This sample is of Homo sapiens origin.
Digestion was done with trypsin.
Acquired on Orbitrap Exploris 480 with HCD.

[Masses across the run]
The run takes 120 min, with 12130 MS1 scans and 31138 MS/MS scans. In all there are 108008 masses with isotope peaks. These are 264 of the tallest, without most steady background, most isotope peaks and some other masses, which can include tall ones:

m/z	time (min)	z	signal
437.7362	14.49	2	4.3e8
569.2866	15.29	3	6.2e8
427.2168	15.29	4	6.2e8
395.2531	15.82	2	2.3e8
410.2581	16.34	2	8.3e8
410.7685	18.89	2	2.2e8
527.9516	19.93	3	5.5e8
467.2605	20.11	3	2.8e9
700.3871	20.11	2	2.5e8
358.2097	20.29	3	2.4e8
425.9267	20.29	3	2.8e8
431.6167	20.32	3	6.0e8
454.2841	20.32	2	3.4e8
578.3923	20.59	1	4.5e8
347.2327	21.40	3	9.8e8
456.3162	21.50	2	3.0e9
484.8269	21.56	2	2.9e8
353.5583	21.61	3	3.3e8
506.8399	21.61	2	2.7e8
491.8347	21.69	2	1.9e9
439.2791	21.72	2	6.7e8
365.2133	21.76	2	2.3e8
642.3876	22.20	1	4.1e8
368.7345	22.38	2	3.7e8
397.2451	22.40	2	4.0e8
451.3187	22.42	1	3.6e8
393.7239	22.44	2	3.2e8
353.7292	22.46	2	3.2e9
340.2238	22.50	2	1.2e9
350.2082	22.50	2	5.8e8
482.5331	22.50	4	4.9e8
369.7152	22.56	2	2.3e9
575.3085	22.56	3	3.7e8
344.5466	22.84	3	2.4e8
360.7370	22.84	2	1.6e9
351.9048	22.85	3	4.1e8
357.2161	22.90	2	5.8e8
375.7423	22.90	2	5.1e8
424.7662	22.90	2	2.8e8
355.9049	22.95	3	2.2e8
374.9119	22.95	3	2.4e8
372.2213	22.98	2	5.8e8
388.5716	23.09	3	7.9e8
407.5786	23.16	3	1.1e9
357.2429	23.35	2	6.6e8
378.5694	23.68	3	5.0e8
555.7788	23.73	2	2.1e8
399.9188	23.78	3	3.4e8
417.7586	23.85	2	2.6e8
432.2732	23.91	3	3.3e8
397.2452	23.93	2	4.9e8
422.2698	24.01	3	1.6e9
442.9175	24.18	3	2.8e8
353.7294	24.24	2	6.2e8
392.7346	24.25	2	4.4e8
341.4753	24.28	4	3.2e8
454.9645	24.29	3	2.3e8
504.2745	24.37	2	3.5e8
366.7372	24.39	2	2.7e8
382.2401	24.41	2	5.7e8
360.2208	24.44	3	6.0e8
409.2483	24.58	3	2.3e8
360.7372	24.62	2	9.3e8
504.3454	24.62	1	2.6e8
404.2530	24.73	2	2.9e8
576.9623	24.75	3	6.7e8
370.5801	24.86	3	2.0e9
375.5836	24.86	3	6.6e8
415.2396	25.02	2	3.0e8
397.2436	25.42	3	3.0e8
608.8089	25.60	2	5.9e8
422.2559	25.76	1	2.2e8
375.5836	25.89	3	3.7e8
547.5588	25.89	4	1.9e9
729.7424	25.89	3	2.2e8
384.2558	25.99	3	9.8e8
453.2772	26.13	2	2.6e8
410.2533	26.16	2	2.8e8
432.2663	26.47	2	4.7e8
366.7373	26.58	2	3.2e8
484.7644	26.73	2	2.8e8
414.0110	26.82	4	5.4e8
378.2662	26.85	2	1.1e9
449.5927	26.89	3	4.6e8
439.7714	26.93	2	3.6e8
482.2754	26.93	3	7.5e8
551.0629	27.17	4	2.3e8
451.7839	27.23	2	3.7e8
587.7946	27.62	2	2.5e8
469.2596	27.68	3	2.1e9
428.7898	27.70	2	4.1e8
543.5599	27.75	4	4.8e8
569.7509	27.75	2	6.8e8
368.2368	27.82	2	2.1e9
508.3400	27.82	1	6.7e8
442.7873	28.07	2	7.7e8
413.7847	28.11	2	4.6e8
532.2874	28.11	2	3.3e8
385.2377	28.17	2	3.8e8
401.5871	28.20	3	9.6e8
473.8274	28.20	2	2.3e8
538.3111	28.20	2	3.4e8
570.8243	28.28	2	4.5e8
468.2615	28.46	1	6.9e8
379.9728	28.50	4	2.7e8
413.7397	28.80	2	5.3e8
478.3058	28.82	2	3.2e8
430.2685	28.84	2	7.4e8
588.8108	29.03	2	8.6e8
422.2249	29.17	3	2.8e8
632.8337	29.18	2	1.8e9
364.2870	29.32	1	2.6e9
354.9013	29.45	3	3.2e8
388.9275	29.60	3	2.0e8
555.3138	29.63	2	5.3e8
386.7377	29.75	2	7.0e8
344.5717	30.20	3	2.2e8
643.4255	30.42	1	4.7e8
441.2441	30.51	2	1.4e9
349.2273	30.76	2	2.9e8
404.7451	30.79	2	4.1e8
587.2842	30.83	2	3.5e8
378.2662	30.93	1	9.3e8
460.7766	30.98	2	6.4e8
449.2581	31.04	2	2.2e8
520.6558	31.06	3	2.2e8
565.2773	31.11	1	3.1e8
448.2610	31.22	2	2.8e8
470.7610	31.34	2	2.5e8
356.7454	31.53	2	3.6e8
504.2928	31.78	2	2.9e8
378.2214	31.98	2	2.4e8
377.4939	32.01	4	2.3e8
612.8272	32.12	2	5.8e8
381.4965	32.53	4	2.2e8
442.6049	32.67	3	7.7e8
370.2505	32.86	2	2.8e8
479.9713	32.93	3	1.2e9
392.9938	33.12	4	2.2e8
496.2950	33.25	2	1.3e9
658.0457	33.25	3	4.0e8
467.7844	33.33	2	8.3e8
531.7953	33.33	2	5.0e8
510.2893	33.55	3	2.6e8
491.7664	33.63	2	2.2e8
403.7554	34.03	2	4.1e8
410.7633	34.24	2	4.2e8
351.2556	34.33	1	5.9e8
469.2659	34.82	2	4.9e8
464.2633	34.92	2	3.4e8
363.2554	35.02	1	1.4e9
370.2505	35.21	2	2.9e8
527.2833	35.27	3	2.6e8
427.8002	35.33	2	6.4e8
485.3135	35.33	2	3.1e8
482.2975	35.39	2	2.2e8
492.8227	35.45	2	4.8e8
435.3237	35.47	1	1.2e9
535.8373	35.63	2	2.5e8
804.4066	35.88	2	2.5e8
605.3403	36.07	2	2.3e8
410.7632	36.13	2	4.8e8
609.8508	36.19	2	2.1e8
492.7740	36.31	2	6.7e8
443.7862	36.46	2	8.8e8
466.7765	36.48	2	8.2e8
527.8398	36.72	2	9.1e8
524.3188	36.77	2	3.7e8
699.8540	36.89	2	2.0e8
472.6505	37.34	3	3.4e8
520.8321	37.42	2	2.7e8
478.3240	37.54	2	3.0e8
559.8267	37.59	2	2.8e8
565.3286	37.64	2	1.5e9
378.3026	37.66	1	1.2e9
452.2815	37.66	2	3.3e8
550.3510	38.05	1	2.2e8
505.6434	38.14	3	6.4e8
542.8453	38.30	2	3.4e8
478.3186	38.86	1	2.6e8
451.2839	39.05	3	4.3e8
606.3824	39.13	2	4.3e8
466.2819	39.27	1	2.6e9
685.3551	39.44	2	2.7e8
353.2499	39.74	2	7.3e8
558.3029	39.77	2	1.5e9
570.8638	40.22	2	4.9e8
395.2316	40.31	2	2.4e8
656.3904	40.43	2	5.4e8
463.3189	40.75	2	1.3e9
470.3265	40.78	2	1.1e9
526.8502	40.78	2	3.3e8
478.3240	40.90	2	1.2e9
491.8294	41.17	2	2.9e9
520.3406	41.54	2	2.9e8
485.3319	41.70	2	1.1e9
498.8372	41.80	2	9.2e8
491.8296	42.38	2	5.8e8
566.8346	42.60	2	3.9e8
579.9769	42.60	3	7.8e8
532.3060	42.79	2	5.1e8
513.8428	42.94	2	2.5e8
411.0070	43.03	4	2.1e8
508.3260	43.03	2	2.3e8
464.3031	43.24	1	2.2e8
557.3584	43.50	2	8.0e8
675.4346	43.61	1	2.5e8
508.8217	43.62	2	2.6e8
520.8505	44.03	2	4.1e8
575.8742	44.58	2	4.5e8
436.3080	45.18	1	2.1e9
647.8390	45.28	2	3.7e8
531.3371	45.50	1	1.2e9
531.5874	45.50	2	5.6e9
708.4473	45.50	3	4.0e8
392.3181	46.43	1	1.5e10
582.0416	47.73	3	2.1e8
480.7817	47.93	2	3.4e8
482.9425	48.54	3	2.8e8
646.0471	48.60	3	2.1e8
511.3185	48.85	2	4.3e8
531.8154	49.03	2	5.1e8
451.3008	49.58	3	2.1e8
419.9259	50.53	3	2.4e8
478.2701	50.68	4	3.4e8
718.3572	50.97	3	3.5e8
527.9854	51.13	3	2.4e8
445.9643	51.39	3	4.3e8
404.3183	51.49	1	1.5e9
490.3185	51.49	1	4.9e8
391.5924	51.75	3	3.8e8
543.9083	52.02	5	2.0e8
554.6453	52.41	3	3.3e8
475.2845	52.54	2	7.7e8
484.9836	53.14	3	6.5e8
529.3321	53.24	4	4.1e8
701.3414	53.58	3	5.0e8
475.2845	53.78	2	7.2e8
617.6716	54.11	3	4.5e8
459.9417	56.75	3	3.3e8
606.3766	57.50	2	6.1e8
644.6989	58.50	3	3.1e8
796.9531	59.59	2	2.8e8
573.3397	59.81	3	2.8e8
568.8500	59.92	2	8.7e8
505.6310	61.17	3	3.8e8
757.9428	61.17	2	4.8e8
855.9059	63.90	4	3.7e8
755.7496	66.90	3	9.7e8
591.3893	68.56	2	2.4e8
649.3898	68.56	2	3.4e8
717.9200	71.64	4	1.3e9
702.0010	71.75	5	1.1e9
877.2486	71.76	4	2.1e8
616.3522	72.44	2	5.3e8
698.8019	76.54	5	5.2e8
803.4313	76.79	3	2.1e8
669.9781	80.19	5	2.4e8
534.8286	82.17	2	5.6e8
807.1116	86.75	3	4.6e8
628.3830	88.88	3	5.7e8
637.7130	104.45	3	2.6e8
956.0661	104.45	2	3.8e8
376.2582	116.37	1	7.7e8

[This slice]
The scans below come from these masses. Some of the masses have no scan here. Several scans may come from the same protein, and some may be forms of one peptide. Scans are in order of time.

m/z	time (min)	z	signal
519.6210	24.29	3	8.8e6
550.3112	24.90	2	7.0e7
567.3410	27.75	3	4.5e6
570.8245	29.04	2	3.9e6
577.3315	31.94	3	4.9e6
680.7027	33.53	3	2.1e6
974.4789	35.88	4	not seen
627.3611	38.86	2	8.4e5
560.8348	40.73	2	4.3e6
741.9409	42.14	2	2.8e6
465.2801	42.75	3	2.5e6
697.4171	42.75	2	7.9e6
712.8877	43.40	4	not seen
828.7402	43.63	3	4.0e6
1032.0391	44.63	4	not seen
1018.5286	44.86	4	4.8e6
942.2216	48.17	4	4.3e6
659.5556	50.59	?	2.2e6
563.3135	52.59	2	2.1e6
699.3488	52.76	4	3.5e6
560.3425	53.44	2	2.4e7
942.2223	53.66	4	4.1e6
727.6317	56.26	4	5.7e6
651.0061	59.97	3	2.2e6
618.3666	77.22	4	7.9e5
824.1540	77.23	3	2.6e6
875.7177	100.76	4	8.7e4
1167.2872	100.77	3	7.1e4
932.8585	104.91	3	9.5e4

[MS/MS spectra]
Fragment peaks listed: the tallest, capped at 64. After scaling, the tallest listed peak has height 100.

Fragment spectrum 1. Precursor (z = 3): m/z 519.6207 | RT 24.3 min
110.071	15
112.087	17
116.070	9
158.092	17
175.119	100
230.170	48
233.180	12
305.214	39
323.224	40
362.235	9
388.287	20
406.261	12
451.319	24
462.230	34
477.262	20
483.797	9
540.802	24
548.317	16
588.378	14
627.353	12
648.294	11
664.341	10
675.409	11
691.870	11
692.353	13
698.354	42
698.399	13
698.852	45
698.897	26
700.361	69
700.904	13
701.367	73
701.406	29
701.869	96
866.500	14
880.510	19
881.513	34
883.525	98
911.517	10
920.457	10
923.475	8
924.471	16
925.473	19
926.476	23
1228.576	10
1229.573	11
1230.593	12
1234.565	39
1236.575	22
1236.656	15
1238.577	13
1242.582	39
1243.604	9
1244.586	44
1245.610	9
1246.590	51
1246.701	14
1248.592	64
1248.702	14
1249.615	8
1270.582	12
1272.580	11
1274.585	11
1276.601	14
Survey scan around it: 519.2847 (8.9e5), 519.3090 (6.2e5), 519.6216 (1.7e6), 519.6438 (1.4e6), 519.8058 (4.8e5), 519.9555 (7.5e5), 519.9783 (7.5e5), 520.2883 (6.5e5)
Marked peaks:
y1: 175.119
y4: 462.230
y6: 648.294
y7²⁺: 540.802
b1: 362.235
b2: 477.262
b4²⁺: 483.797
b5²⁺: 548.317
b7²⁺: 627.353
b8²⁺: 691.870
y1-NH3: 158.092
imm(R-NH3): 112.087
tag ion: 305.214
Call: [+304.2071]-GDK[+304.2071]GETGER
How sure: 0.99
Could also be: none in contention
Source protein: Collagen alpha-1(III) chain (COL3A1, P02461)

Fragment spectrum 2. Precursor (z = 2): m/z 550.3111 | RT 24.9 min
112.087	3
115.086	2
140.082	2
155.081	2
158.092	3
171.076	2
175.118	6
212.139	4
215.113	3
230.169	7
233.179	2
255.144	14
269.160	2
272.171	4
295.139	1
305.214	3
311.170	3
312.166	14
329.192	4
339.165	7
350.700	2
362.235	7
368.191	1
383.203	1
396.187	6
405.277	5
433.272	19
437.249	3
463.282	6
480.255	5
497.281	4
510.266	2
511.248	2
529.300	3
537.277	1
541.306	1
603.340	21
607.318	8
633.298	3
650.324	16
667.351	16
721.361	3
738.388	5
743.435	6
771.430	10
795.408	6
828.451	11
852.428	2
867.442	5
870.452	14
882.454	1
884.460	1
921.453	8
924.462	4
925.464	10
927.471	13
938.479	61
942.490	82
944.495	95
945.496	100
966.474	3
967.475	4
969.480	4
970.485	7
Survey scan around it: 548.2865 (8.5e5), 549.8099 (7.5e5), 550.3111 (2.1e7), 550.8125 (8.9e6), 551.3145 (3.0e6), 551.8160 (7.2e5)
Marked peaks:
y1: 175.118
y2: 272.171
y3: 329.192
y5: 497.281
y7: 667.351
y8: 738.388
b1: 362.235
b2: 433.272
b4: 603.340
b6: 771.430
b7: 828.451
y1-NH3: 158.092
y2-NH3: 255.144
y3-NH3: 312.166
y4-NH3: 383.203
y5-NH3: 480.255
y6-NH3: 537.277
y7-NH3: 650.324
y8-NH3: 721.361
a2: 405.277
a6: 743.435
p-H2O²⁺: 541.306
AP[+15.9949]GP internal: 339.165
P[+15.9949]GPAG internal: 396.187
imm(R-NH3): 112.087
tag ion: 305.214
Call: [+304.2071]-GAP[+15.9949]GPAGPR
How sure: 0.75
Could also be: none in contention
Source protein: Collagen alpha-1(III) chain (COL3A1, P02461), if the peptide is right

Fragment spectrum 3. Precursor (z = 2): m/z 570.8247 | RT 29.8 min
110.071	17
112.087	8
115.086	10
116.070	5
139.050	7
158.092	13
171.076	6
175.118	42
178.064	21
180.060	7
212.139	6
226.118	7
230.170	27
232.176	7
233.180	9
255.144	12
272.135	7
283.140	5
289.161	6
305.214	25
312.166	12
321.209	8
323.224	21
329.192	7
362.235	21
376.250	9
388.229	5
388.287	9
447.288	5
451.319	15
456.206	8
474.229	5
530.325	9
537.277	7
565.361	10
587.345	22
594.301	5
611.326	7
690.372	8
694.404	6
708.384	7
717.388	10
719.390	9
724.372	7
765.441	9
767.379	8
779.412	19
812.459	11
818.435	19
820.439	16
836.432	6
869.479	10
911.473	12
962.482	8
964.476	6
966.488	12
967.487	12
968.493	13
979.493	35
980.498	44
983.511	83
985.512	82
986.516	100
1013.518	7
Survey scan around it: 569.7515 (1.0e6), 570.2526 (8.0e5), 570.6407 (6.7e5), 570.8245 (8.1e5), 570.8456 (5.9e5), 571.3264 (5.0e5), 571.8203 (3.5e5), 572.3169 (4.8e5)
Marked peaks:
y1: 175.118
y3: 329.192
y6: 611.326
y8: 779.412
b1: 362.235
b3: 530.325
b4: 587.345
b6: 812.459
b7: 869.479
y1-NH3: 158.092
y2-NH3: 255.144
y3-NH3: 312.166
y5-NH3: 537.277
y6-NH3: 594.301
PAG internal: 226.118
GPQ internal: 283.140
imm(R-NH3): 112.087
tag ion: 305.214
Call: [+304.2071]-GPAGPQGPR
How sure: 0.65
Could also be: [+304.2071]-GAPGPQGPR (confidence 0.05)
Source protein: Collagen alpha-1(I) chain (COL1A1, P02452), if the peptide is right

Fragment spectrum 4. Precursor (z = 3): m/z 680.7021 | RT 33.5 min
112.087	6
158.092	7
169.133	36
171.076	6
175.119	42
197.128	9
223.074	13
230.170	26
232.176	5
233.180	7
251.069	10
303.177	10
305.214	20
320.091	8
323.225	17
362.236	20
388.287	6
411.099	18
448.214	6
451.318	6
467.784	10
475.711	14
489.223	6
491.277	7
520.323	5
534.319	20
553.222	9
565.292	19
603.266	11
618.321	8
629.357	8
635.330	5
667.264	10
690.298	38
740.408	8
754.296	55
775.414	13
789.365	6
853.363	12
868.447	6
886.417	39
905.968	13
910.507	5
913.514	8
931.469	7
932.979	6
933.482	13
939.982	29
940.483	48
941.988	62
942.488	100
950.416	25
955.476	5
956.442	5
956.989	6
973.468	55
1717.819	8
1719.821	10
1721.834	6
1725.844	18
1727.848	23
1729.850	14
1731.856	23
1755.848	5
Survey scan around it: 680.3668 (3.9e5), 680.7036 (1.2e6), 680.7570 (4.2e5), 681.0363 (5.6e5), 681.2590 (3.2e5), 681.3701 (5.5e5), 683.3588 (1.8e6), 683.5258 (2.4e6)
Marked peaks:
y1: 175.119
y4: 448.214
y6: 618.321
y10: 973.468
y13²⁺: 775.414
b1: 362.236
b2: 491.277
b4: 635.330
b5²⁺: 534.319
b10²⁺: 740.408
y1-NH3: 158.092
y10-NH3: 956.442
imm(R-NH3): 112.087
tag ion: 305.214
Call: [+304.2071]-GESGK[+304.2071]P[+15.9949]GANGLSGER
How sure: 0.70
Could also be: none in contention
Source protein: Collagen alpha-1(III) chain (COL3A1, P02461), if the peptide is right

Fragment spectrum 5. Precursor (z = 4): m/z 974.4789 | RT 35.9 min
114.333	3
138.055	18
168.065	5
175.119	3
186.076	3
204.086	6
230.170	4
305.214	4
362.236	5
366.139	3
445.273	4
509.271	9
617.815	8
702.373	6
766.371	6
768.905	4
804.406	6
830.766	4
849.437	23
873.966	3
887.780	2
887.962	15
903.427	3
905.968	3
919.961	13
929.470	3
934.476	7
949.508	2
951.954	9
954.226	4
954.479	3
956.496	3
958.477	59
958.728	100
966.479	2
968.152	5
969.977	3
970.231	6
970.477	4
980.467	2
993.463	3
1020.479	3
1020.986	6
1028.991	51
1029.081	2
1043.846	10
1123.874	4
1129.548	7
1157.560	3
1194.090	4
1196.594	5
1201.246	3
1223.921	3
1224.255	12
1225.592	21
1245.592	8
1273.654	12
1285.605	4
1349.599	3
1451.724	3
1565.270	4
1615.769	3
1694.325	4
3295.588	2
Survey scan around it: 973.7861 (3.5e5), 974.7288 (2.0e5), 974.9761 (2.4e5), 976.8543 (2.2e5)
Marked peaks:
y1: 175.119
y10: 934.476
y13²⁺: 617.815
y19²⁺: 903.427
y20²⁺: 951.954
y21²⁺: 980.467
y22²⁺: 1028.991
y24²⁺: 1273.654
y24³⁺: 849.437
y25³⁺: 887.780
y28²⁺: 1451.724
y28³⁺: 968.152
y31²⁺: 1565.270
y31³⁺: 1043.846
y34³⁺: 1129.548
b1: 362.236
b2: 509.271
b5: 766.371
b8: 993.463
b12: 1349.599
b14²⁺: 919.961
y9-NH3: 804.406
y22-NH3²⁺: 1020.479
b2-CH4SO: 445.273
b5-CH4SO: 702.373
b8-CH4SO: 929.470
b12-CH4SO: 1285.605
p-CH4SO⁴⁺: 958.477
p-H2O⁴⁺: 969.977
tag ion: 305.214
p-CH4SO⁴⁺ iso1: 958.728
p-H2O⁴⁺ iso1: 970.231
p-H2O⁴⁺ iso2: 970.477
y22-NH3²⁺ iso1: 1020.986
Call: [+304.2071]-GM[+15.9949]P[+15.9949]GSP[+15.9949]GGPGSDGK[+304.2071]PGPP[+15.9949]GSQGESGRP[+15.9949]GPPGPSGPR
How sure: 0.20
Could also be: [+304.2071]-GM[+15.9949]P[+15.9949]GSP[+15.9949]GGPGSDGK[+304.2071]PGPP[+15.9949]GSQGESGRPGPP[+15.9949]GPSGPR (confidence 0.15)
Source protein: Collagen alpha-1(III) chain (COL3A1, P02461), if the peptide is right

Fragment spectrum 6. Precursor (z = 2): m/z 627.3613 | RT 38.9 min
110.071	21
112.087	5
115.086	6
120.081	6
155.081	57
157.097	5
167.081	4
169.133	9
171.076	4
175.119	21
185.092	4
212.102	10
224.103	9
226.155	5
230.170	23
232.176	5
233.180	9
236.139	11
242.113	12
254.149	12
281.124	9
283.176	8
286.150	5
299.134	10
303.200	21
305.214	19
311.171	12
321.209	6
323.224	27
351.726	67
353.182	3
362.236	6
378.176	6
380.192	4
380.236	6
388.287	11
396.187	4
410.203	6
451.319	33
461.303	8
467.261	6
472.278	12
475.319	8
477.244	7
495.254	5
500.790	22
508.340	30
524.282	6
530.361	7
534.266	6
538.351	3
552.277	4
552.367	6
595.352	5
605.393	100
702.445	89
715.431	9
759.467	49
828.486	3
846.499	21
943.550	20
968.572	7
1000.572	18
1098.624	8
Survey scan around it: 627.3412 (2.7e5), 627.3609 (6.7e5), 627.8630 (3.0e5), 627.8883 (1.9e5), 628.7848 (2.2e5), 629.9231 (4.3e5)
Marked peaks:
y1: 451.319
y2: 508.340
y3: 605.393
y4: 702.445
y5: 759.467
y5²⁺: 380.236
y6: 846.499
y7: 943.550
y7²⁺: 472.278
y8: 1000.572
y8²⁺: 500.790
b2: 155.081
b3: 254.149
b4: 311.171
b6: 495.254
b7: 552.277
y6-H2O: 828.486
b3-H2O: 236.139
b6-H2O: 477.244
b7-H2O: 534.266
a3: 226.155
a4: 283.176
a6: 467.261
a7: 524.282
VG internal: 157.097
PS-H2O internal: 167.081
PS internal: 185.092
GPS-H2O internal: 224.103
GPS internal: 242.113
GPSG internal: 299.134
tag ion: 305.214
Call: GPVGPSGPPGK[+304.2071]
How sure: 0.99
Could also be: none in contention
Source protein: Collagen alpha-1(III) chain (COL3A1, P02461)

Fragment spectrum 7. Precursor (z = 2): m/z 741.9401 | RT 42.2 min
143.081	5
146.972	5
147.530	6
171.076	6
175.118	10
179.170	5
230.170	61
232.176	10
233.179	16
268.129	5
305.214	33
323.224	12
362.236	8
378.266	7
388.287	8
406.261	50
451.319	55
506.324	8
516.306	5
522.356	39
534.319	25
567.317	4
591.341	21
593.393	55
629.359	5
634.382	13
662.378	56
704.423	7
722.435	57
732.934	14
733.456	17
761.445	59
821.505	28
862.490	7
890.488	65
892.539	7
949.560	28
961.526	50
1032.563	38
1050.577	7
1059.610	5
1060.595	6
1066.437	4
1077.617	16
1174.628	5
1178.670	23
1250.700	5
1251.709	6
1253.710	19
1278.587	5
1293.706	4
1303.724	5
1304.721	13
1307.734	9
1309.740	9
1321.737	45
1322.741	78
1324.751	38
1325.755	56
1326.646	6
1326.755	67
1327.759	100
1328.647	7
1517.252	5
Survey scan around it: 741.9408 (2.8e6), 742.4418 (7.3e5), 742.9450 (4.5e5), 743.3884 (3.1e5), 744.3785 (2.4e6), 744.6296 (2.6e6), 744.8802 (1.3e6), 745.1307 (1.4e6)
Marked peaks:
y1: 451.319
y2: 522.356
y3: 593.393
y4: 722.435
y5: 821.505
y6: 892.539
y7: 949.560
y8: 1077.617
b1: 406.261
b2: 534.319
b3: 591.341
b4: 662.378
b5: 761.445
b6: 890.488
b7: 961.526
b8: 1032.563
y4-H2O: 704.423
y8-H2O: 1059.610
y8-NH3: 1060.595
b2-H2O: 516.306
a1: 378.266
a2: 506.324
a4: 634.382
a5: 733.456
a6: 862.490
p-H2O²⁺: 732.934
AA internal: 143.081
tag ion: 305.214
Call: [+304.2071]-TQGAVEAAK[+304.2071]
How sure: 0.99
Could also be: none in contention
Source protein: Carboxypeptidase Q (CPQ, Q9Y646)

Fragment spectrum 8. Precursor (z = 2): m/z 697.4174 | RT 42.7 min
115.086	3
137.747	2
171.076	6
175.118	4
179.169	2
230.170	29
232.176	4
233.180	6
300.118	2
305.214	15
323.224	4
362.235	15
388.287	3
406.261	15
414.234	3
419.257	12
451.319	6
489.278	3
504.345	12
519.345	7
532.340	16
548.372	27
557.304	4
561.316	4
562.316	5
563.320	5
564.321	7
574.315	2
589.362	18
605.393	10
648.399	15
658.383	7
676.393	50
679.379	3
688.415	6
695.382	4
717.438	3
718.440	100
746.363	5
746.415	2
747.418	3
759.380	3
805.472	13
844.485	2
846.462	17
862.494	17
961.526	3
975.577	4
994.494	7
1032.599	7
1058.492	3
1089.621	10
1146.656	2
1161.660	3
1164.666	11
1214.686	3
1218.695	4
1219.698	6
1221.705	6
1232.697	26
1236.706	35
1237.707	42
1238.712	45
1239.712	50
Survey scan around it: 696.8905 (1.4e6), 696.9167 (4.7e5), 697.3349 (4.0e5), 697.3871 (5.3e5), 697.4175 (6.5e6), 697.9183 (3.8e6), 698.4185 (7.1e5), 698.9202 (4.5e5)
Marked peaks:
y1: 451.319
y2: 548.372
y3: 605.393
y4: 718.440
y5: 805.472
y6: 862.494
y7: 975.577
y8: 1032.599
b1: 362.235
b2: 419.257
b3: 532.340
b4: 589.362
b5: 676.393
b7: 846.462
y6-H2O: 844.485
b5-H2O: 658.383
a3: 504.345
a5: 648.399
p-H2O²⁺: 688.415
P[+15.9949]G internal: 171.076
tag ion: 305.214
Call: [+304.2071]-GGLGSP[+15.9949]GPK[+304.2071]
How sure: 0.90
Could also be: none in contention
Source protein: Collagen alpha-1(III) chain (COL3A1, P02461)

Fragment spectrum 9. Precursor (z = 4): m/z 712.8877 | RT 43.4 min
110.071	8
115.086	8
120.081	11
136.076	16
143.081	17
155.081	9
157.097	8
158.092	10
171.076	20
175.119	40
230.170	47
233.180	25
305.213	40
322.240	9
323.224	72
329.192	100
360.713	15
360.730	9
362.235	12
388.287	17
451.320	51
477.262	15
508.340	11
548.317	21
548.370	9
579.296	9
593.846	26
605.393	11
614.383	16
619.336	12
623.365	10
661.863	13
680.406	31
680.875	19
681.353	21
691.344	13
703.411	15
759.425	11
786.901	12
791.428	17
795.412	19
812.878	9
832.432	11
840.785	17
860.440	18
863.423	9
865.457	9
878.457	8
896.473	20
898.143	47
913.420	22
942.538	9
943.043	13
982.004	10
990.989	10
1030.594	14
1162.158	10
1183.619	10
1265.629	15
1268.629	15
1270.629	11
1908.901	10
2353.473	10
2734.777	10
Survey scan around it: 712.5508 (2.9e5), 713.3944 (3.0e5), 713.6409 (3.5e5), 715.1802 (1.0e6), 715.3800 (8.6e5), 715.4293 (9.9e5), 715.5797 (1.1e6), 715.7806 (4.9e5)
Marked peaks:
y1: 175.119
y3: 329.192
y7: 1030.594
y9²⁺: 593.846
y19³⁺: 791.428
b1: 362.235
b2: 477.262
b5²⁺: 548.317
b8²⁺: 661.863
b13²⁺: 860.440
b18³⁺: 840.785
y1-NH3: 158.092
PGK[+304.2071]DG internal: 759.425
tag ion: 305.213
Call: [+304.2071]-GDK[+304.2071]GEP[+15.9949]GGPGADGVPGK[+304.2071]DGPR
How sure: 0.35
Could also be: none in contention
Source protein: Collagen alpha-1(III) chain (COL3A1, P02461), if the peptide is right

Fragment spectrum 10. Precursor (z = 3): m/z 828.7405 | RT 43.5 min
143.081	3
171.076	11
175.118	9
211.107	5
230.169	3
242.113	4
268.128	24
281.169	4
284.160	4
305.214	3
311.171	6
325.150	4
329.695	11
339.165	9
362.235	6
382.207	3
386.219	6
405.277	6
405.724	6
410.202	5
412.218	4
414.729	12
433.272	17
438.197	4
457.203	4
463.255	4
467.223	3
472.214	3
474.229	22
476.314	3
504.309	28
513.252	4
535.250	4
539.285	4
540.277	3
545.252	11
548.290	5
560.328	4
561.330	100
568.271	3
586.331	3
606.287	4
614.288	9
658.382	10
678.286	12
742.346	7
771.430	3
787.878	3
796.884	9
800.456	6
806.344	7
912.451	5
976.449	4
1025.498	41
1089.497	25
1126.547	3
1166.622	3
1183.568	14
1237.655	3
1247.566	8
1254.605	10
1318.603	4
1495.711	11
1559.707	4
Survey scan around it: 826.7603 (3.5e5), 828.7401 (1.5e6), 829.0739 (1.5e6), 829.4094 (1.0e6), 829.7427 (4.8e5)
Marked peaks:
y1: 175.118
y4: 474.229
y6: 678.286
y7: 806.344
y9: 976.449
y10: 1089.497
y10²⁺: 545.252
y12: 1247.566
y13: 1318.603
y16: 1559.707
b1: 362.235
b2: 433.272
b3: 504.309
b4: 561.330
b5: 658.382
b6: 771.430
b12: 1237.655
y4-NH3: 457.203
y6-CH4SO: 614.288
y7-CH4SO: 742.346
y9-CH4SO: 912.451
y10-CH4SO: 1025.498
y10-CH4SO²⁺: 513.252
y11-CH4SO: 1126.547
y12-CH4SO: 1183.568
y13-CH4SO: 1254.605
y16-CH4SO: 1495.711
a2: 405.277
a3: 476.314
AA internal: 143.081
P[+15.9949]G internal: 171.076
PP[+15.9949] internal: 211.107
P[+15.9949]GA internal: 242.113
GPP[+15.9949] internal: 268.128
P[+15.9949]GL internal: 284.160
GPP[+15.9949]G internal: 325.150
AGPP[+15.9949] internal: 339.165
PP[+15.9949]GAA internal: 410.202
P[+15.9949]GLQ internal: 412.218
P[+15.9949]GPP[+15.9949]G internal: 438.197
PP[+15.9949]GAAG internal: 467.223
PP[+15.9949]GPP[+15.9949]G internal: 535.250
tag ion: 305.214
Call: [+304.2071]-GAAGPP[+15.9949]GPP[+15.9949]GAAGTP[+15.9949]GLQGM[+15.9949]P[+15.9949]GER
How sure: 0.75
Could also be: none in contention
Source protein: Collagen alpha-1(III) chain (COL3A1, P02461), if the peptide is right

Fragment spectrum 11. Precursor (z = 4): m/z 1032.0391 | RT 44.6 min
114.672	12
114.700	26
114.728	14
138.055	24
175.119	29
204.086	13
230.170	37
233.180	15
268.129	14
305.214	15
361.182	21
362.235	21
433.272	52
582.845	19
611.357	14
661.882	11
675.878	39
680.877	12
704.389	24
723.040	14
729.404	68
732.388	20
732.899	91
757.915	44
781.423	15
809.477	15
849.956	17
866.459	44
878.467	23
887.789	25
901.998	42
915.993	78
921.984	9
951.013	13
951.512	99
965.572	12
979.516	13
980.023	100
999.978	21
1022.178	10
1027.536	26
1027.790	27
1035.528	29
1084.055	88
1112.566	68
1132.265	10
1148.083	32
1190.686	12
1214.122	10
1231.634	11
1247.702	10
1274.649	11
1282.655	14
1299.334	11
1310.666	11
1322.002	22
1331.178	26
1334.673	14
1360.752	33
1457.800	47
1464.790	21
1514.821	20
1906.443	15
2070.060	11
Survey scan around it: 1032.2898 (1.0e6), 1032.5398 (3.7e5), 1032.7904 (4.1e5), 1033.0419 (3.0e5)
Marked peaks:
y1: 175.119
y3: 361.182
y8: 1190.686
y9: 1247.702
y10: 1360.752
y10²⁺: 680.877
y11: 1457.800
y11²⁺: 729.404
y12: 1514.821
y12²⁺: 757.915
y14²⁺: 849.956
y15²⁺: 878.467
y16²⁺: 921.984
y19: 2070.060
y19²⁺: 1035.528
y20²⁺: 1084.055
y20³⁺: 723.040
y21²⁺: 1112.566
y22²⁺: 1148.083
y25²⁺: 1282.655
y26²⁺: 1331.178
y26³⁺: 887.789
y34³⁺: 1231.634
b1: 362.235
b2: 433.272
b5: 732.388
b6²⁺: 582.845
b7²⁺: 611.357
b8²⁺: 675.878
b9²⁺: 704.389
b10: 1464.790
b10²⁺: 732.899
b11²⁺: 781.423
b13²⁺: 866.459
b14²⁺: 915.993
b15²⁺: 951.512
b16²⁺: 980.023
b22²⁺: 1214.122
b25²⁺: 1334.673
p-H2O⁴⁺: 1027.536
p-NH3⁴⁺: 1027.790
GPP[+15.9949] internal: 268.129
tag ion: 305.214
Call: [+304.2071]-GAP[+15.9949]GEK[+304.2071]GEGGPP[+15.9949]GVAGPP[+15.9949]GGSGP[+15.9949]AGPP[+15.9949]GP[+15.9949]QGVK[+304.2071]GER
How sure: 0.70
Could also be: none in contention
Source protein: Collagen alpha-1(III) chain (COL3A1, P02461), if the peptide is right

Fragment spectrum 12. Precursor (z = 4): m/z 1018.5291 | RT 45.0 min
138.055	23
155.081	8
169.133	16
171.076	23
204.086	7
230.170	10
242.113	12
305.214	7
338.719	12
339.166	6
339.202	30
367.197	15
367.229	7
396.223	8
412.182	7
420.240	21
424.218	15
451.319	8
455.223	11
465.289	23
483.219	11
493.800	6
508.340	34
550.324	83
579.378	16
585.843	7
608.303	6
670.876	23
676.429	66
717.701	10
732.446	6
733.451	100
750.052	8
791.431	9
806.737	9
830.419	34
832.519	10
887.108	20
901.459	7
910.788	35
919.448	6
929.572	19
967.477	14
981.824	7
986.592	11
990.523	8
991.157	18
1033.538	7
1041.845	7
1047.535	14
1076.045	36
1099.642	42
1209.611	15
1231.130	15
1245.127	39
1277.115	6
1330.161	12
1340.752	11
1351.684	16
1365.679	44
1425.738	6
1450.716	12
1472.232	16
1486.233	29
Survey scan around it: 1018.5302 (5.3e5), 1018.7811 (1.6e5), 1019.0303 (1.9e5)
Marked peaks:
y1: 451.319
y2: 508.340
y3: 579.378
y4: 676.429
y4²⁺: 338.719
y5: 733.451
y5²⁺: 367.229
y6: 832.519
y7: 929.572
y7²⁺: 465.289
y8: 986.592
y8²⁺: 493.800
y9: 1099.642
y9²⁺: 550.324
b1: 420.240
y25-H2O²⁺: 1231.130
PG internal: 155.081
P[+15.9949]G internal: 171.076
GSP internal: 242.113
P[+15.9949]GPV internal: 367.197
P[+15.9949]GPVG internal: 424.218
tag ion: 305.214
Call: [+304.2071]-DGSPGGK[+304.2071]GDRGENGSPGAPGAPGHPGPP[+15.9949]GPVGPAGK[+304.2071]
How sure: 0.35
Could also be: none in contention
Source protein: Collagen alpha-1(III) chain (COL3A1, P02461), if the peptide is right

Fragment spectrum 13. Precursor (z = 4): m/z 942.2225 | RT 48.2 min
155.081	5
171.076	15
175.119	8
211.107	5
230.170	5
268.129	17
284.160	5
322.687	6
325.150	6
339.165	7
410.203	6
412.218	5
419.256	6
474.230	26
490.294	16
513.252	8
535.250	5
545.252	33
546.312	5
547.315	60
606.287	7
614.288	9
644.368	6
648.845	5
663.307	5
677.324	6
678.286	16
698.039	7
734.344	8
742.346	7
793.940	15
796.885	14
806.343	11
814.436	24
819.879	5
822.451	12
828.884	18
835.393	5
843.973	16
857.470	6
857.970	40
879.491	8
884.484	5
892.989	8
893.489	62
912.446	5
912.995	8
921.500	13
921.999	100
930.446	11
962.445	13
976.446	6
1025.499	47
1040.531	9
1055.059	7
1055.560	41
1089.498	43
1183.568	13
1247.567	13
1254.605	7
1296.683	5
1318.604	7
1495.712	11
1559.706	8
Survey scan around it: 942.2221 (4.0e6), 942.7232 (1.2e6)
Marked peaks:
y1: 175.119
y4: 474.230
y6: 678.286
y7: 806.343
y9: 976.446
y10: 1089.498
y10²⁺: 545.252
y12: 1247.567
y13: 1318.604
y16: 1559.706
y17²⁺: 828.884
y20²⁺: 962.445
b2: 419.256
b3: 490.294
b4: 547.315
b5: 644.368
b7: 814.436
b9: 1040.531
b12²⁺: 793.940
b13²⁺: 822.451
b14²⁺: 857.970
b15²⁺: 893.489
b16²⁺: 921.999
b19²⁺: 1055.560
y6-CH4SO: 614.288
y7-CH4SO: 742.346
y9-CH4SO: 912.446
y10-CH4SO: 1025.499
y10-CH4SO²⁺: 513.252
y12-CH4SO: 1183.568
y13-CH4SO: 1254.605
y16-CH4SO: 1495.712
y17-CH4SO²⁺: 796.885
y17-H2O²⁺: 819.879
y20-CH4SO²⁺: 930.446
b15-H2O²⁺: 884.484
b16-H2O²⁺: 912.995
GP internal: 155.081
P[+15.9949]G internal: 171.076
PP[+15.9949] internal: 211.107
GPP[+15.9949] internal: 268.129
P[+15.9949]GL internal: 284.160
GPP[+15.9949]G internal: 325.150
AGPP[+15.9949] internal: 339.165
PP[+15.9949]GAA internal: 410.203
P[+15.9949]GLQ internal: 412.218
PP[+15.9949]GPP[+15.9949]G internal: 535.250
Call: [+304.2071]-GGAGPP[+15.9949]GPEGGK[+304.2071]GAAGPP[+15.9949]GPP[+15.9949]GAAGTP[+15.9949]GLQGM[+15.9949]P[+15.9949]GER
How sure: 0.70
Could also be: none in contention
Source protein: Collagen alpha-1(III) chain (COL3A1, P02461), if the peptide is right

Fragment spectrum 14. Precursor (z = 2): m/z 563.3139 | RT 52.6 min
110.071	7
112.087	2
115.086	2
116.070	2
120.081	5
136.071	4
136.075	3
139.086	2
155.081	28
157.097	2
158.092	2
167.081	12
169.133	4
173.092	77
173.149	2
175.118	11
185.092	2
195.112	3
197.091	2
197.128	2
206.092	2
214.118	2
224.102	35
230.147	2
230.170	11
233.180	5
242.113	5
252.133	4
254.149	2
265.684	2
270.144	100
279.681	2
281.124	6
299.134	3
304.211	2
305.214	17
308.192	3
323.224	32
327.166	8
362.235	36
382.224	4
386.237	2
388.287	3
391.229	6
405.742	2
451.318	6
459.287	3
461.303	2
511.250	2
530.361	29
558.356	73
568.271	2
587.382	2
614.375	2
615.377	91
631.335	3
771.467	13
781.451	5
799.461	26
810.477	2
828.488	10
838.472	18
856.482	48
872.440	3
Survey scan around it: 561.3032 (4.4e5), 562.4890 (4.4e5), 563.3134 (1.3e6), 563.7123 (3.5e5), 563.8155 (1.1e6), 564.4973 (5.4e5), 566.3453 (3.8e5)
Marked peaks:
y2: 173.092
y3: 270.144
y4: 327.166
y6: 511.250
y7: 568.271
b1: 362.235
b2: 459.287
b3: 558.356
b4: 615.377
b6: 799.461
b7: 856.482
y2-H2O: 155.081
y3-H2O: 252.133
b6-H2O: 781.451
b7-H2O: 838.472
a3: 530.361
a4: 587.382
a6: 771.467
a7: 828.488
VG internal: 157.097
PS-H2O internal: 167.081
PV-CO internal: 169.133
PS internal: 185.092
PP internal: 195.112
PV internal: 197.128
GPS-H2O internal: 224.102
GPS internal: 242.113
PVG internal: 254.149
GPSG internal: 299.134
tag ion: 305.214
Call: [+304.2071]-GPVGPSGPPG
How sure: 0.99
Could also be: none in contention
Source protein: Collagen alpha-1(III) chain (COL3A1, P02461)

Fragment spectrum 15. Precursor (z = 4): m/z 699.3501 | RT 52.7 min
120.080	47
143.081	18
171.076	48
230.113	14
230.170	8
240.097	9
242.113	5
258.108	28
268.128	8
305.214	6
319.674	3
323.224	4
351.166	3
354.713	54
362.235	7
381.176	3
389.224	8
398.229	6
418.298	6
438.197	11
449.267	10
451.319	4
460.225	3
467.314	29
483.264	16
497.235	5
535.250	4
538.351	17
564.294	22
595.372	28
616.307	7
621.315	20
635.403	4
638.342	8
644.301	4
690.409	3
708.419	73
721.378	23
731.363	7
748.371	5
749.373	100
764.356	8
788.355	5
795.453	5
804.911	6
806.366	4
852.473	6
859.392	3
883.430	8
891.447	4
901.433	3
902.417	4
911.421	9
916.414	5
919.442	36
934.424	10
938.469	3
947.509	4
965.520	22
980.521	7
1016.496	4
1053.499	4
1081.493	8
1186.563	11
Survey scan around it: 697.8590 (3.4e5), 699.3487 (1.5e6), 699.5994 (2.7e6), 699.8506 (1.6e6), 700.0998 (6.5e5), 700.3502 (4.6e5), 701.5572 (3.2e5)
Marked peaks: none
Call: unknown

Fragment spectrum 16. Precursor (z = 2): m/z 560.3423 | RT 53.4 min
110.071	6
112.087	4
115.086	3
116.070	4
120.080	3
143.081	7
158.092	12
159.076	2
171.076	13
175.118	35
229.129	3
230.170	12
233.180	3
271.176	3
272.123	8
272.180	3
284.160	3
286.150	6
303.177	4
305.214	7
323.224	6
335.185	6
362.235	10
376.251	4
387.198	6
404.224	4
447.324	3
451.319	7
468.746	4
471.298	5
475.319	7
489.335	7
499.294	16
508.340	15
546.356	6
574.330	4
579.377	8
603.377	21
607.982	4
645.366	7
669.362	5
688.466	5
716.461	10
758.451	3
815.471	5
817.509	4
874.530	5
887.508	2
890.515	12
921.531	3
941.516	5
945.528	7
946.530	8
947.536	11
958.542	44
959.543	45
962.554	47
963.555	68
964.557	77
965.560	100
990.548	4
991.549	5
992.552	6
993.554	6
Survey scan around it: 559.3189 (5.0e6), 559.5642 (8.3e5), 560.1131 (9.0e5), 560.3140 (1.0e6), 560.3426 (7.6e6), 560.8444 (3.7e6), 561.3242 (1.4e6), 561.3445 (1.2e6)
Marked peaks:
y1: 175.118
y3: 303.177
y4: 404.224
y6: 574.330
y7: 645.366
y8: 758.451
b1: 362.235
b2: 475.319
b3: 546.356
b4: 603.377
b5: 716.461
b6: 817.509
b7: 874.530
y1-NH3: 158.092
y2-NH3: 229.129
y3-NH3: 286.150
y4-NH3: 387.198
y5-H2O: 499.294
a2: 447.324
a5: 688.466
imm(R-NH3): 112.087
tag ion: 305.214
Call: [+304.2071]-GIAGITGAR
How sure: 0.99
Could also be: none in contention
Source protein: Collagen alpha-1(III) chain (COL3A1, P02461)

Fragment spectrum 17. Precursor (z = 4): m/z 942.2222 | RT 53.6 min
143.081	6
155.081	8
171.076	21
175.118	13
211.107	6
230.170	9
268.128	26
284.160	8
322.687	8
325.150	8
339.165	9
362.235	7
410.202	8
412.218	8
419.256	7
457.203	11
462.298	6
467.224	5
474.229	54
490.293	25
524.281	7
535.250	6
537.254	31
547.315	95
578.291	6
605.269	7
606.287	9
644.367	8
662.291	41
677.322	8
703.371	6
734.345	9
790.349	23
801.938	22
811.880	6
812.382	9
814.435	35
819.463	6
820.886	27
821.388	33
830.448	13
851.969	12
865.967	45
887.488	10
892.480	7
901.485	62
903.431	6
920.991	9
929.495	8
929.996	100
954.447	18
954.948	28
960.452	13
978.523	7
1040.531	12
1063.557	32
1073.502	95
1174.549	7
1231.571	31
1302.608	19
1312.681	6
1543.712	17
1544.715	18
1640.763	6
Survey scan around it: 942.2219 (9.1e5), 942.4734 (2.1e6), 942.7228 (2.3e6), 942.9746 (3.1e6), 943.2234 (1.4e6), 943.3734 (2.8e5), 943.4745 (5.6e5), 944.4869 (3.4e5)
Marked peaks:
y1: 175.118
y4: 474.229
y5: 605.269
y6: 662.291
y7: 790.349
y8: 903.431
y9: 960.452
y10: 1073.502
y10²⁺: 537.254
y11: 1174.549
y12: 1231.571
y13: 1302.608
y16: 1543.712
y17: 1640.763
y17²⁺: 820.886
y20²⁺: 954.447
b1: 362.235
b2: 419.256
b3: 490.293
b4: 547.315
b5: 644.367
b7: 814.435
b12²⁺: 801.938
b13²⁺: 830.448
b14²⁺: 865.967
b15²⁺: 901.485
b16²⁺: 929.996
b17²⁺: 978.523
b19²⁺: 1063.557
y4-NH3: 457.203
y17-H2O²⁺: 811.880
b15-H2O²⁺: 892.480
b16-H2O²⁺: 920.991
a3: 462.298
AA internal: 143.081
GP internal: 155.081
P[+15.9949]G internal: 171.076
PP[+15.9949] internal: 211.107
GPP[+15.9949] internal: 268.128
P[+15.9949]GL internal: 284.160
GPP[+15.9949]G internal: 325.150
AGPP[+15.9949] internal: 339.165
PP[+15.9949]GAA internal: 410.202
P[+15.9949]GLQ internal: 412.218
PP[+15.9949]GAAG internal: 467.224
PP[+15.9949]GPP[+15.9949]G internal: 535.250
y17-H2O²⁺ iso1: 812.382
y17²⁺ iso1: 821.388
y20²⁺ iso1: 954.948
y16 iso1: 1544.715
Call: [+304.2071]-GGAGPP[+15.9949]GP[+15.9949]EGGK[+304.2071]GAAGPP[+15.9949]GPP[+15.9949]GAAGTP[+15.9949]GLQGMP[+15.9949]GER
How sure: 0.70
Could also be: none in contention
Source protein: Collagen alpha-1(III) chain (COL3A1, P02461), if the peptide is right

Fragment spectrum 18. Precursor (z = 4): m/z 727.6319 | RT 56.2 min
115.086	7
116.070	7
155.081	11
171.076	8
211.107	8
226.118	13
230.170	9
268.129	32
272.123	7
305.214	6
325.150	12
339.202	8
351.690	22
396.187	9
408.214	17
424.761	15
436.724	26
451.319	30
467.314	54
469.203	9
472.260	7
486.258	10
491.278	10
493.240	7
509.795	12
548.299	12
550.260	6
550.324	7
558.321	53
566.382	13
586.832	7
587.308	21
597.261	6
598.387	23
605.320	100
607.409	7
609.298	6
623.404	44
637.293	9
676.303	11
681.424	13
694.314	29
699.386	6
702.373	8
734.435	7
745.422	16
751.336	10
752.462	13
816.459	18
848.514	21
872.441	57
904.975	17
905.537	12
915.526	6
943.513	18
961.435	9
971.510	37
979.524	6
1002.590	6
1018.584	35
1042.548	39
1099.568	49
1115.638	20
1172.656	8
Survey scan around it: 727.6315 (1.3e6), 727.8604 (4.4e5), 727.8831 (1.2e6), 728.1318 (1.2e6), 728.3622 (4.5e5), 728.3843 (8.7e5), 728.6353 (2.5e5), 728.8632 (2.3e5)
Marked peaks:
y1: 451.319
y3: 607.409
y5: 848.514
y5²⁺: 424.761
y6: 905.537
y7: 1018.584
y7²⁺: 509.795
y8: 1115.638
y8²⁺: 558.321
y9: 1172.656
y9²⁺: 586.832
y12²⁺: 699.386
y17²⁺: 904.975
b2: 491.278
b3: 548.299
b4: 605.320
b5: 702.373
b7: 872.441
b8: 971.510
b9: 1042.548
b10: 1099.568
b4-H2O: 587.308
a8: 943.513
GP internal: 155.081
P[+15.9949]G internal: 171.076
PP[+15.9949] internal: 211.107
AGP internal: 226.118
GPP[+15.9949] internal: 268.129
GGPP[+15.9949] internal: 325.150
P[+15.9949]GP[+15.9949]QG internal: 469.203
PAGPP[+15.9949]G internal: 493.240
tag ion: 305.214
Call: [+304.2071]-GEGGPP[+15.9949]GVAGPP[+15.9949]GGSGPAGPP[+15.9949]GP[+15.9949]QGVK[+304.2071]
How sure: 0.70
Could also be: none in contention
Source protein: Collagen alpha-1(III) chain (COL3A1, P02461), if the peptide is right

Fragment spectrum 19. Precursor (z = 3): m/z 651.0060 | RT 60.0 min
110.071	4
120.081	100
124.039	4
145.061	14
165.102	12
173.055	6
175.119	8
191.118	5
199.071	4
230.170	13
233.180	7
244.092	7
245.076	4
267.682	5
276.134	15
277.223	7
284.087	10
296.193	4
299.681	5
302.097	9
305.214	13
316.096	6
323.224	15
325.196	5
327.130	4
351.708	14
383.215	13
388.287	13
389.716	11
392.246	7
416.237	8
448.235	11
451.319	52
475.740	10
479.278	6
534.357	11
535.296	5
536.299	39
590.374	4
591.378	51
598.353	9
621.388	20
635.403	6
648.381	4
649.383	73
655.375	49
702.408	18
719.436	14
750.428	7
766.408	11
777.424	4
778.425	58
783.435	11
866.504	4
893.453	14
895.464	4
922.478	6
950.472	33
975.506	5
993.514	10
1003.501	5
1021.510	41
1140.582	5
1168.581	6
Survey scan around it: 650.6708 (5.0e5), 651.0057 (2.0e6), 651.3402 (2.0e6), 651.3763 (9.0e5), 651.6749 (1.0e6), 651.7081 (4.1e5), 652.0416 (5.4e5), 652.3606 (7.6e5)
Marked peaks:
y1: 451.319
y2: 598.353
y2²⁺: 299.681
y3: 655.375
y4: 783.435
b1: 392.246
b2: 479.278
b3: 536.299
b4: 649.383
b5: 778.425
b6: 893.453
b7: 950.472
b8: 1021.510
b9: 1168.581
y2-CH4SO: 534.357
y2-CH4SO²⁺: 267.682
y3-CH4SO: 591.378
y4-CH4SO: 719.436
y4-NH3: 766.408
y5-CH4SO: 866.504
b8-H2O: 1003.501
a4: 621.388
a5: 750.428
a7: 922.478
a8: 993.514
a9: 1140.582
SG internal: 145.061
N[+0.9840]G internal: 173.055
N[+0.9840]GA internal: 244.092
EN[+0.9840] internal: 245.076
FQ internal: 276.134
EN[+0.9840]G-H2O internal: 284.087
EN[+0.9840]G internal: 302.097
imm(F): 120.081
tag ion: 305.214
Call: [+304.2071]-SSGIEN[+0.9840]GAFQGM[+15.9949]K[+304.2071]
How sure: 0.99
Could also be: none in contention
Source protein: Decorin (DCN, P07585)

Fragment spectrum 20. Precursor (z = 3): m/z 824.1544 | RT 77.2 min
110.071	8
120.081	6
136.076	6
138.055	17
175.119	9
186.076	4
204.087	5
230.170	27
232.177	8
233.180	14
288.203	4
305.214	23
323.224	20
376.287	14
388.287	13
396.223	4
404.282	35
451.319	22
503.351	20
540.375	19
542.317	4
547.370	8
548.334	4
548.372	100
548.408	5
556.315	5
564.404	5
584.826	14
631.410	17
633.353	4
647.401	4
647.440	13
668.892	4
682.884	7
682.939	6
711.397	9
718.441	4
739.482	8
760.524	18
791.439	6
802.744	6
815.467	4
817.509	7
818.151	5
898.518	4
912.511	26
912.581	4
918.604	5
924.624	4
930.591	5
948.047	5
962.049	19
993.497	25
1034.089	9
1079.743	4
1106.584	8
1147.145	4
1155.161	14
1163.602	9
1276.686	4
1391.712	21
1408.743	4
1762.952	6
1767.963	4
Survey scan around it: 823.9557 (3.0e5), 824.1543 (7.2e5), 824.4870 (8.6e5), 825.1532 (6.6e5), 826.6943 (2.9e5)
Marked peaks:
y1: 451.319
y2: 548.372
y3: 647.440
y4: 1079.743
y4²⁺: 540.375
y7²⁺: 682.939
y8²⁺: 739.482
y13²⁺: 1034.089
b1: 404.282
b2: 503.351
b3: 631.410
b4: 791.439
b6: 993.497
b7: 1106.584
b8: 1163.602
b9: 1276.686
b10: 1391.712
b11²⁺: 912.511
b12²⁺: 962.049
a1: 376.287
p-H2O³⁺: 818.151
DK[+304.2071] internal: 548.334
DK[+304.2071]V internal: 647.401
GLDK[+304.2071] internal: 718.441
tag ion: 305.214
Call: [+304.2071]-VVQC[+57.0215]SDLGLDK[+304.2071]VPK[+304.2071]
How sure: 0.99
Could also be: none in contention
Source protein: Decorin (DCN, P07585)

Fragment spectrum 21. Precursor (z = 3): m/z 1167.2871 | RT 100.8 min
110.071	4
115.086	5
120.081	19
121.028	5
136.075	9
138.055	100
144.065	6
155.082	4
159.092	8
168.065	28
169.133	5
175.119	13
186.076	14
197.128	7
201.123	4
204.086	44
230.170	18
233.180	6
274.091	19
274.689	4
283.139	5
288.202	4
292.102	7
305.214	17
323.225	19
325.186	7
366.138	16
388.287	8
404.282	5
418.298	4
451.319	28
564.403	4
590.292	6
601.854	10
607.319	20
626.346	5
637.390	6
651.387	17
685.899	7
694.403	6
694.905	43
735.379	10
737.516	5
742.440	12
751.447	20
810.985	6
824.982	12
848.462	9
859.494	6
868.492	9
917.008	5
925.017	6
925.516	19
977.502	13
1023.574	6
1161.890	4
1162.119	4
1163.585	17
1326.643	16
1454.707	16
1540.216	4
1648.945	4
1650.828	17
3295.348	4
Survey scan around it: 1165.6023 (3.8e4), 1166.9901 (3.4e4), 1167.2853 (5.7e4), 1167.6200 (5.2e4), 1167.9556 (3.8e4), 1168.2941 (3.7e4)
Marked peaks:
y1: 175.119
y5: 607.319
y6: 735.379
y7: 848.462
y8: 977.502
y9: 1163.585
y10: 1326.643
y11: 1454.707
y13: 1650.828
b1: 737.516
b6²⁺: 601.854
b7²⁺: 651.387
b8²⁺: 694.905
b9²⁺: 751.447
b10: 1648.945
b10²⁺: 824.982
b11²⁺: 868.492
b12²⁺: 925.516
b14²⁺: 1023.574
y5-NH3: 590.292
b8-H2O²⁺: 685.899
b9-H2O²⁺: 742.440
b11-H2O²⁺: 859.494
b12-NH3²⁺: 917.008
PV-CO internal: 169.133
PV internal: 197.128
SL internal: 201.123
PVQ internal: 325.186
imm(F): 120.081
imm(Y): 136.075
imm(W): 159.092
tag ion: 305.214
Call: [+304.2071]-K[+304.2071]ASYSGVSLFSNPVQYWEIQPSTFR
How sure: 0.99
Could also be: none in contention
Source protein: Decorin (DCN, P07585)

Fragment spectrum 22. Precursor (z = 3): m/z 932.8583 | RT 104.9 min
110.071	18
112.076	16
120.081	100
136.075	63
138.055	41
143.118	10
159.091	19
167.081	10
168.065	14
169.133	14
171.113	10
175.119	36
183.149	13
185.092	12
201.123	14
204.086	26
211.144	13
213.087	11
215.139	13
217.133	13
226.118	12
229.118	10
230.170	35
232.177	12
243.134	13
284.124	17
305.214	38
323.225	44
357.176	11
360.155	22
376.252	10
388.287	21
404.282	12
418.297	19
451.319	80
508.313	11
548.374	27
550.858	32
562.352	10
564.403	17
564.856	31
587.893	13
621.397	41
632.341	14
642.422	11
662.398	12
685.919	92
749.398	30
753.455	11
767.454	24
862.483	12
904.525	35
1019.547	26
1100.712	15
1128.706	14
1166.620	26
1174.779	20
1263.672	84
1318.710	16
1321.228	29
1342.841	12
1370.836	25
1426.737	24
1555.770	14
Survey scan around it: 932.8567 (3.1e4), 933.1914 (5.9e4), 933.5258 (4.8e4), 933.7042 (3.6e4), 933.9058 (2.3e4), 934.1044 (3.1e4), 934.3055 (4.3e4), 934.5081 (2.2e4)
Marked peaks:
y1: 175.119
y5: 662.398
y7: 904.525
y8: 1019.547
y9: 1166.620
y10: 1263.672
y10²⁺: 632.341
y11: 1426.737
y12: 1555.770
b1: 404.282
b7²⁺: 508.313
b8: 1128.706
b8²⁺: 564.856
b9²⁺: 621.397
b10: 1370.836
b10²⁺: 685.919
b11²⁺: 767.454
b3-NH3: 642.422
a8: 1100.712
a10: 1342.841
GI-CO internal: 143.118
GI internal: 171.113
DL-CO internal: 201.123
IE-CO internal: 215.139
DL internal: 229.118
IE internal: 243.134
LEN internal: 357.176
PFD internal: 360.155
imm(F): 120.081
imm(Y): 136.075
tag ion: 305.214
Call: [+304.2071]-VRVPTTGIIEYPFDLENIIFR
How sure: 0.99
Could also be: none in contention
Source protein: Guanine nucleotide-binding protein subunit alpha-11 (GNA11, P29992) (or a close relative)

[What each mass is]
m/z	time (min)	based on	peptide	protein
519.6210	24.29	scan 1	[+304.2071]-GDK[+304.2071]GETGER	COL3A1
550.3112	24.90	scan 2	[+304.2071]-GAP[+15.9949]GPAGPR (uncertain)	COL3A1, if the peptide is right
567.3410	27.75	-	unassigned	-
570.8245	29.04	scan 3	[+304.2071]-GPAGPQGPR (uncertain)	COL1A1, if the peptide is right
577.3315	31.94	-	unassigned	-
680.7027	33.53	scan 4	[+304.2071]-GESGK[+304.2071]P[+15.9949]GANGLSGER (uncertain)	COL3A1, if the peptide is right
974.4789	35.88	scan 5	[+304.2071]-GM[+15.9949]P[+15.9949]GSP[+15.9949]GGPGSDGK[+304.2071]PGPP[+15.9949]GSQGESGRP[+15.9949]GPPGPSGPR (only a guess)	COL3A1, if the peptide is right
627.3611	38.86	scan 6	GPVGPSGPPGK[+304.2071]	COL3A1
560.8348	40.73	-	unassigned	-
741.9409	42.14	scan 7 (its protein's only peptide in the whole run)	[+304.2071]-TQGAVEAAK[+304.2071]	CPQ (rests on one peptide)
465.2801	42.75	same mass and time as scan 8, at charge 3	[+304.2071]-GGLGSP[+15.9949]GPK[+304.2071]	COL3A1
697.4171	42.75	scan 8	[+304.2071]-GGLGSP[+15.9949]GPK[+304.2071]	COL3A1
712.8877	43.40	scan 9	[+304.2071]-GDK[+304.2071]GEP[+15.9949]GGPGADGVPGK[+304.2071]DGPR (only a guess)	COL3A1, if the peptide is right
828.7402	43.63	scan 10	[+304.2071]-GAAGPP[+15.9949]GPP[+15.9949]GAAGTP[+15.9949]GLQGM[+15.9949]P[+15.9949]GER (uncertain)	COL3A1, if the peptide is right
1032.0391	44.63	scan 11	[+304.2071]-GAP[+15.9949]GEK[+304.2071]GEGGPP[+15.9949]GVAGPP[+15.9949]GGSGP[+15.9949]AGPP[+15.9949]GP[+15.9949]QGVK[+304.2071]GER (uncertain)	COL3A1, if the peptide is right
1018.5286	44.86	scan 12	[+304.2071]-DGSPGGK[+304.2071]GDRGENGSPGAPGAPGHPGPP[+15.9949]GPVGPAGK[+304.2071] (only a guess)	COL3A1, if the peptide is right
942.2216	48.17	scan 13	[+304.2071]-GGAGPP[+15.9949]GPEGGK[+304.2071]GAAGPP[+15.9949]GPP[+15.9949]GAAGTP[+15.9949]GLQGM[+15.9949]P[+15.9949]GER (uncertain)	COL3A1, if the peptide is right
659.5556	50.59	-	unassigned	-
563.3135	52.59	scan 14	[+304.2071]-GPVGPSGPPG	COL3A1
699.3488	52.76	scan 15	unassigned	-
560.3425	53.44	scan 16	[+304.2071]-GIAGITGAR	COL3A1
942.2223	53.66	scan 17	[+304.2071]-GGAGPP[+15.9949]GP[+15.9949]EGGK[+304.2071]GAAGPP[+15.9949]GPP[+15.9949]GAAGTP[+15.9949]GLQGMP[+15.9949]GER (uncertain)	COL3A1, if the peptide is right
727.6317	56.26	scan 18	[+304.2071]-GEGGPP[+15.9949]GVAGPP[+15.9949]GGSGPAGPP[+15.9949]GP[+15.9949]QGVK[+304.2071] (uncertain)	COL3A1, if the peptide is right
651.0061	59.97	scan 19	[+304.2071]-SSGIEN[+0.9840]GAFQGM[+15.9949]K[+304.2071]	DCN
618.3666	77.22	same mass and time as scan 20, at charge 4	[+304.2071]-VVQC[+57.0215]SDLGLDK[+304.2071]VPK[+304.2071]	DCN
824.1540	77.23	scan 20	[+304.2071]-VVQC[+57.0215]SDLGLDK[+304.2071]VPK[+304.2071]	DCN
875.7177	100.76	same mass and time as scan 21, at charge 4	[+304.2071]-K[+304.2071]ASYSGVSLFSNPVQYWEIQPSTFR	DCN
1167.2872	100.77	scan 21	[+304.2071]-K[+304.2071]ASYSGVSLFSNPVQYWEIQPSTFR	DCN
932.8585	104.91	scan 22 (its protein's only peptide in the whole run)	[+304.2071]-VRVPTTGIIEYPFDLENIIFR	GNA11 (or a close relative) (rests on one peptide)

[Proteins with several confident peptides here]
- Scans 1, 6, 8, 14 and 16: 5 peptides of Collagen alpha-1(III) chain (COL3A1, P02461). These scans cover residues 732-740, 948-956, 1092-1100 and 1140-1150 of its 1466 residues. Scans 2, 4, 5, 9, 10, 11, 12, 13, 17 and 18 may belong here too.
- Scans 19, 20 and 21: 3 peptides of Decorin (DCN, P07585). These scans cover residues 64-77, 188-200 and 321-345 of its 359 residues.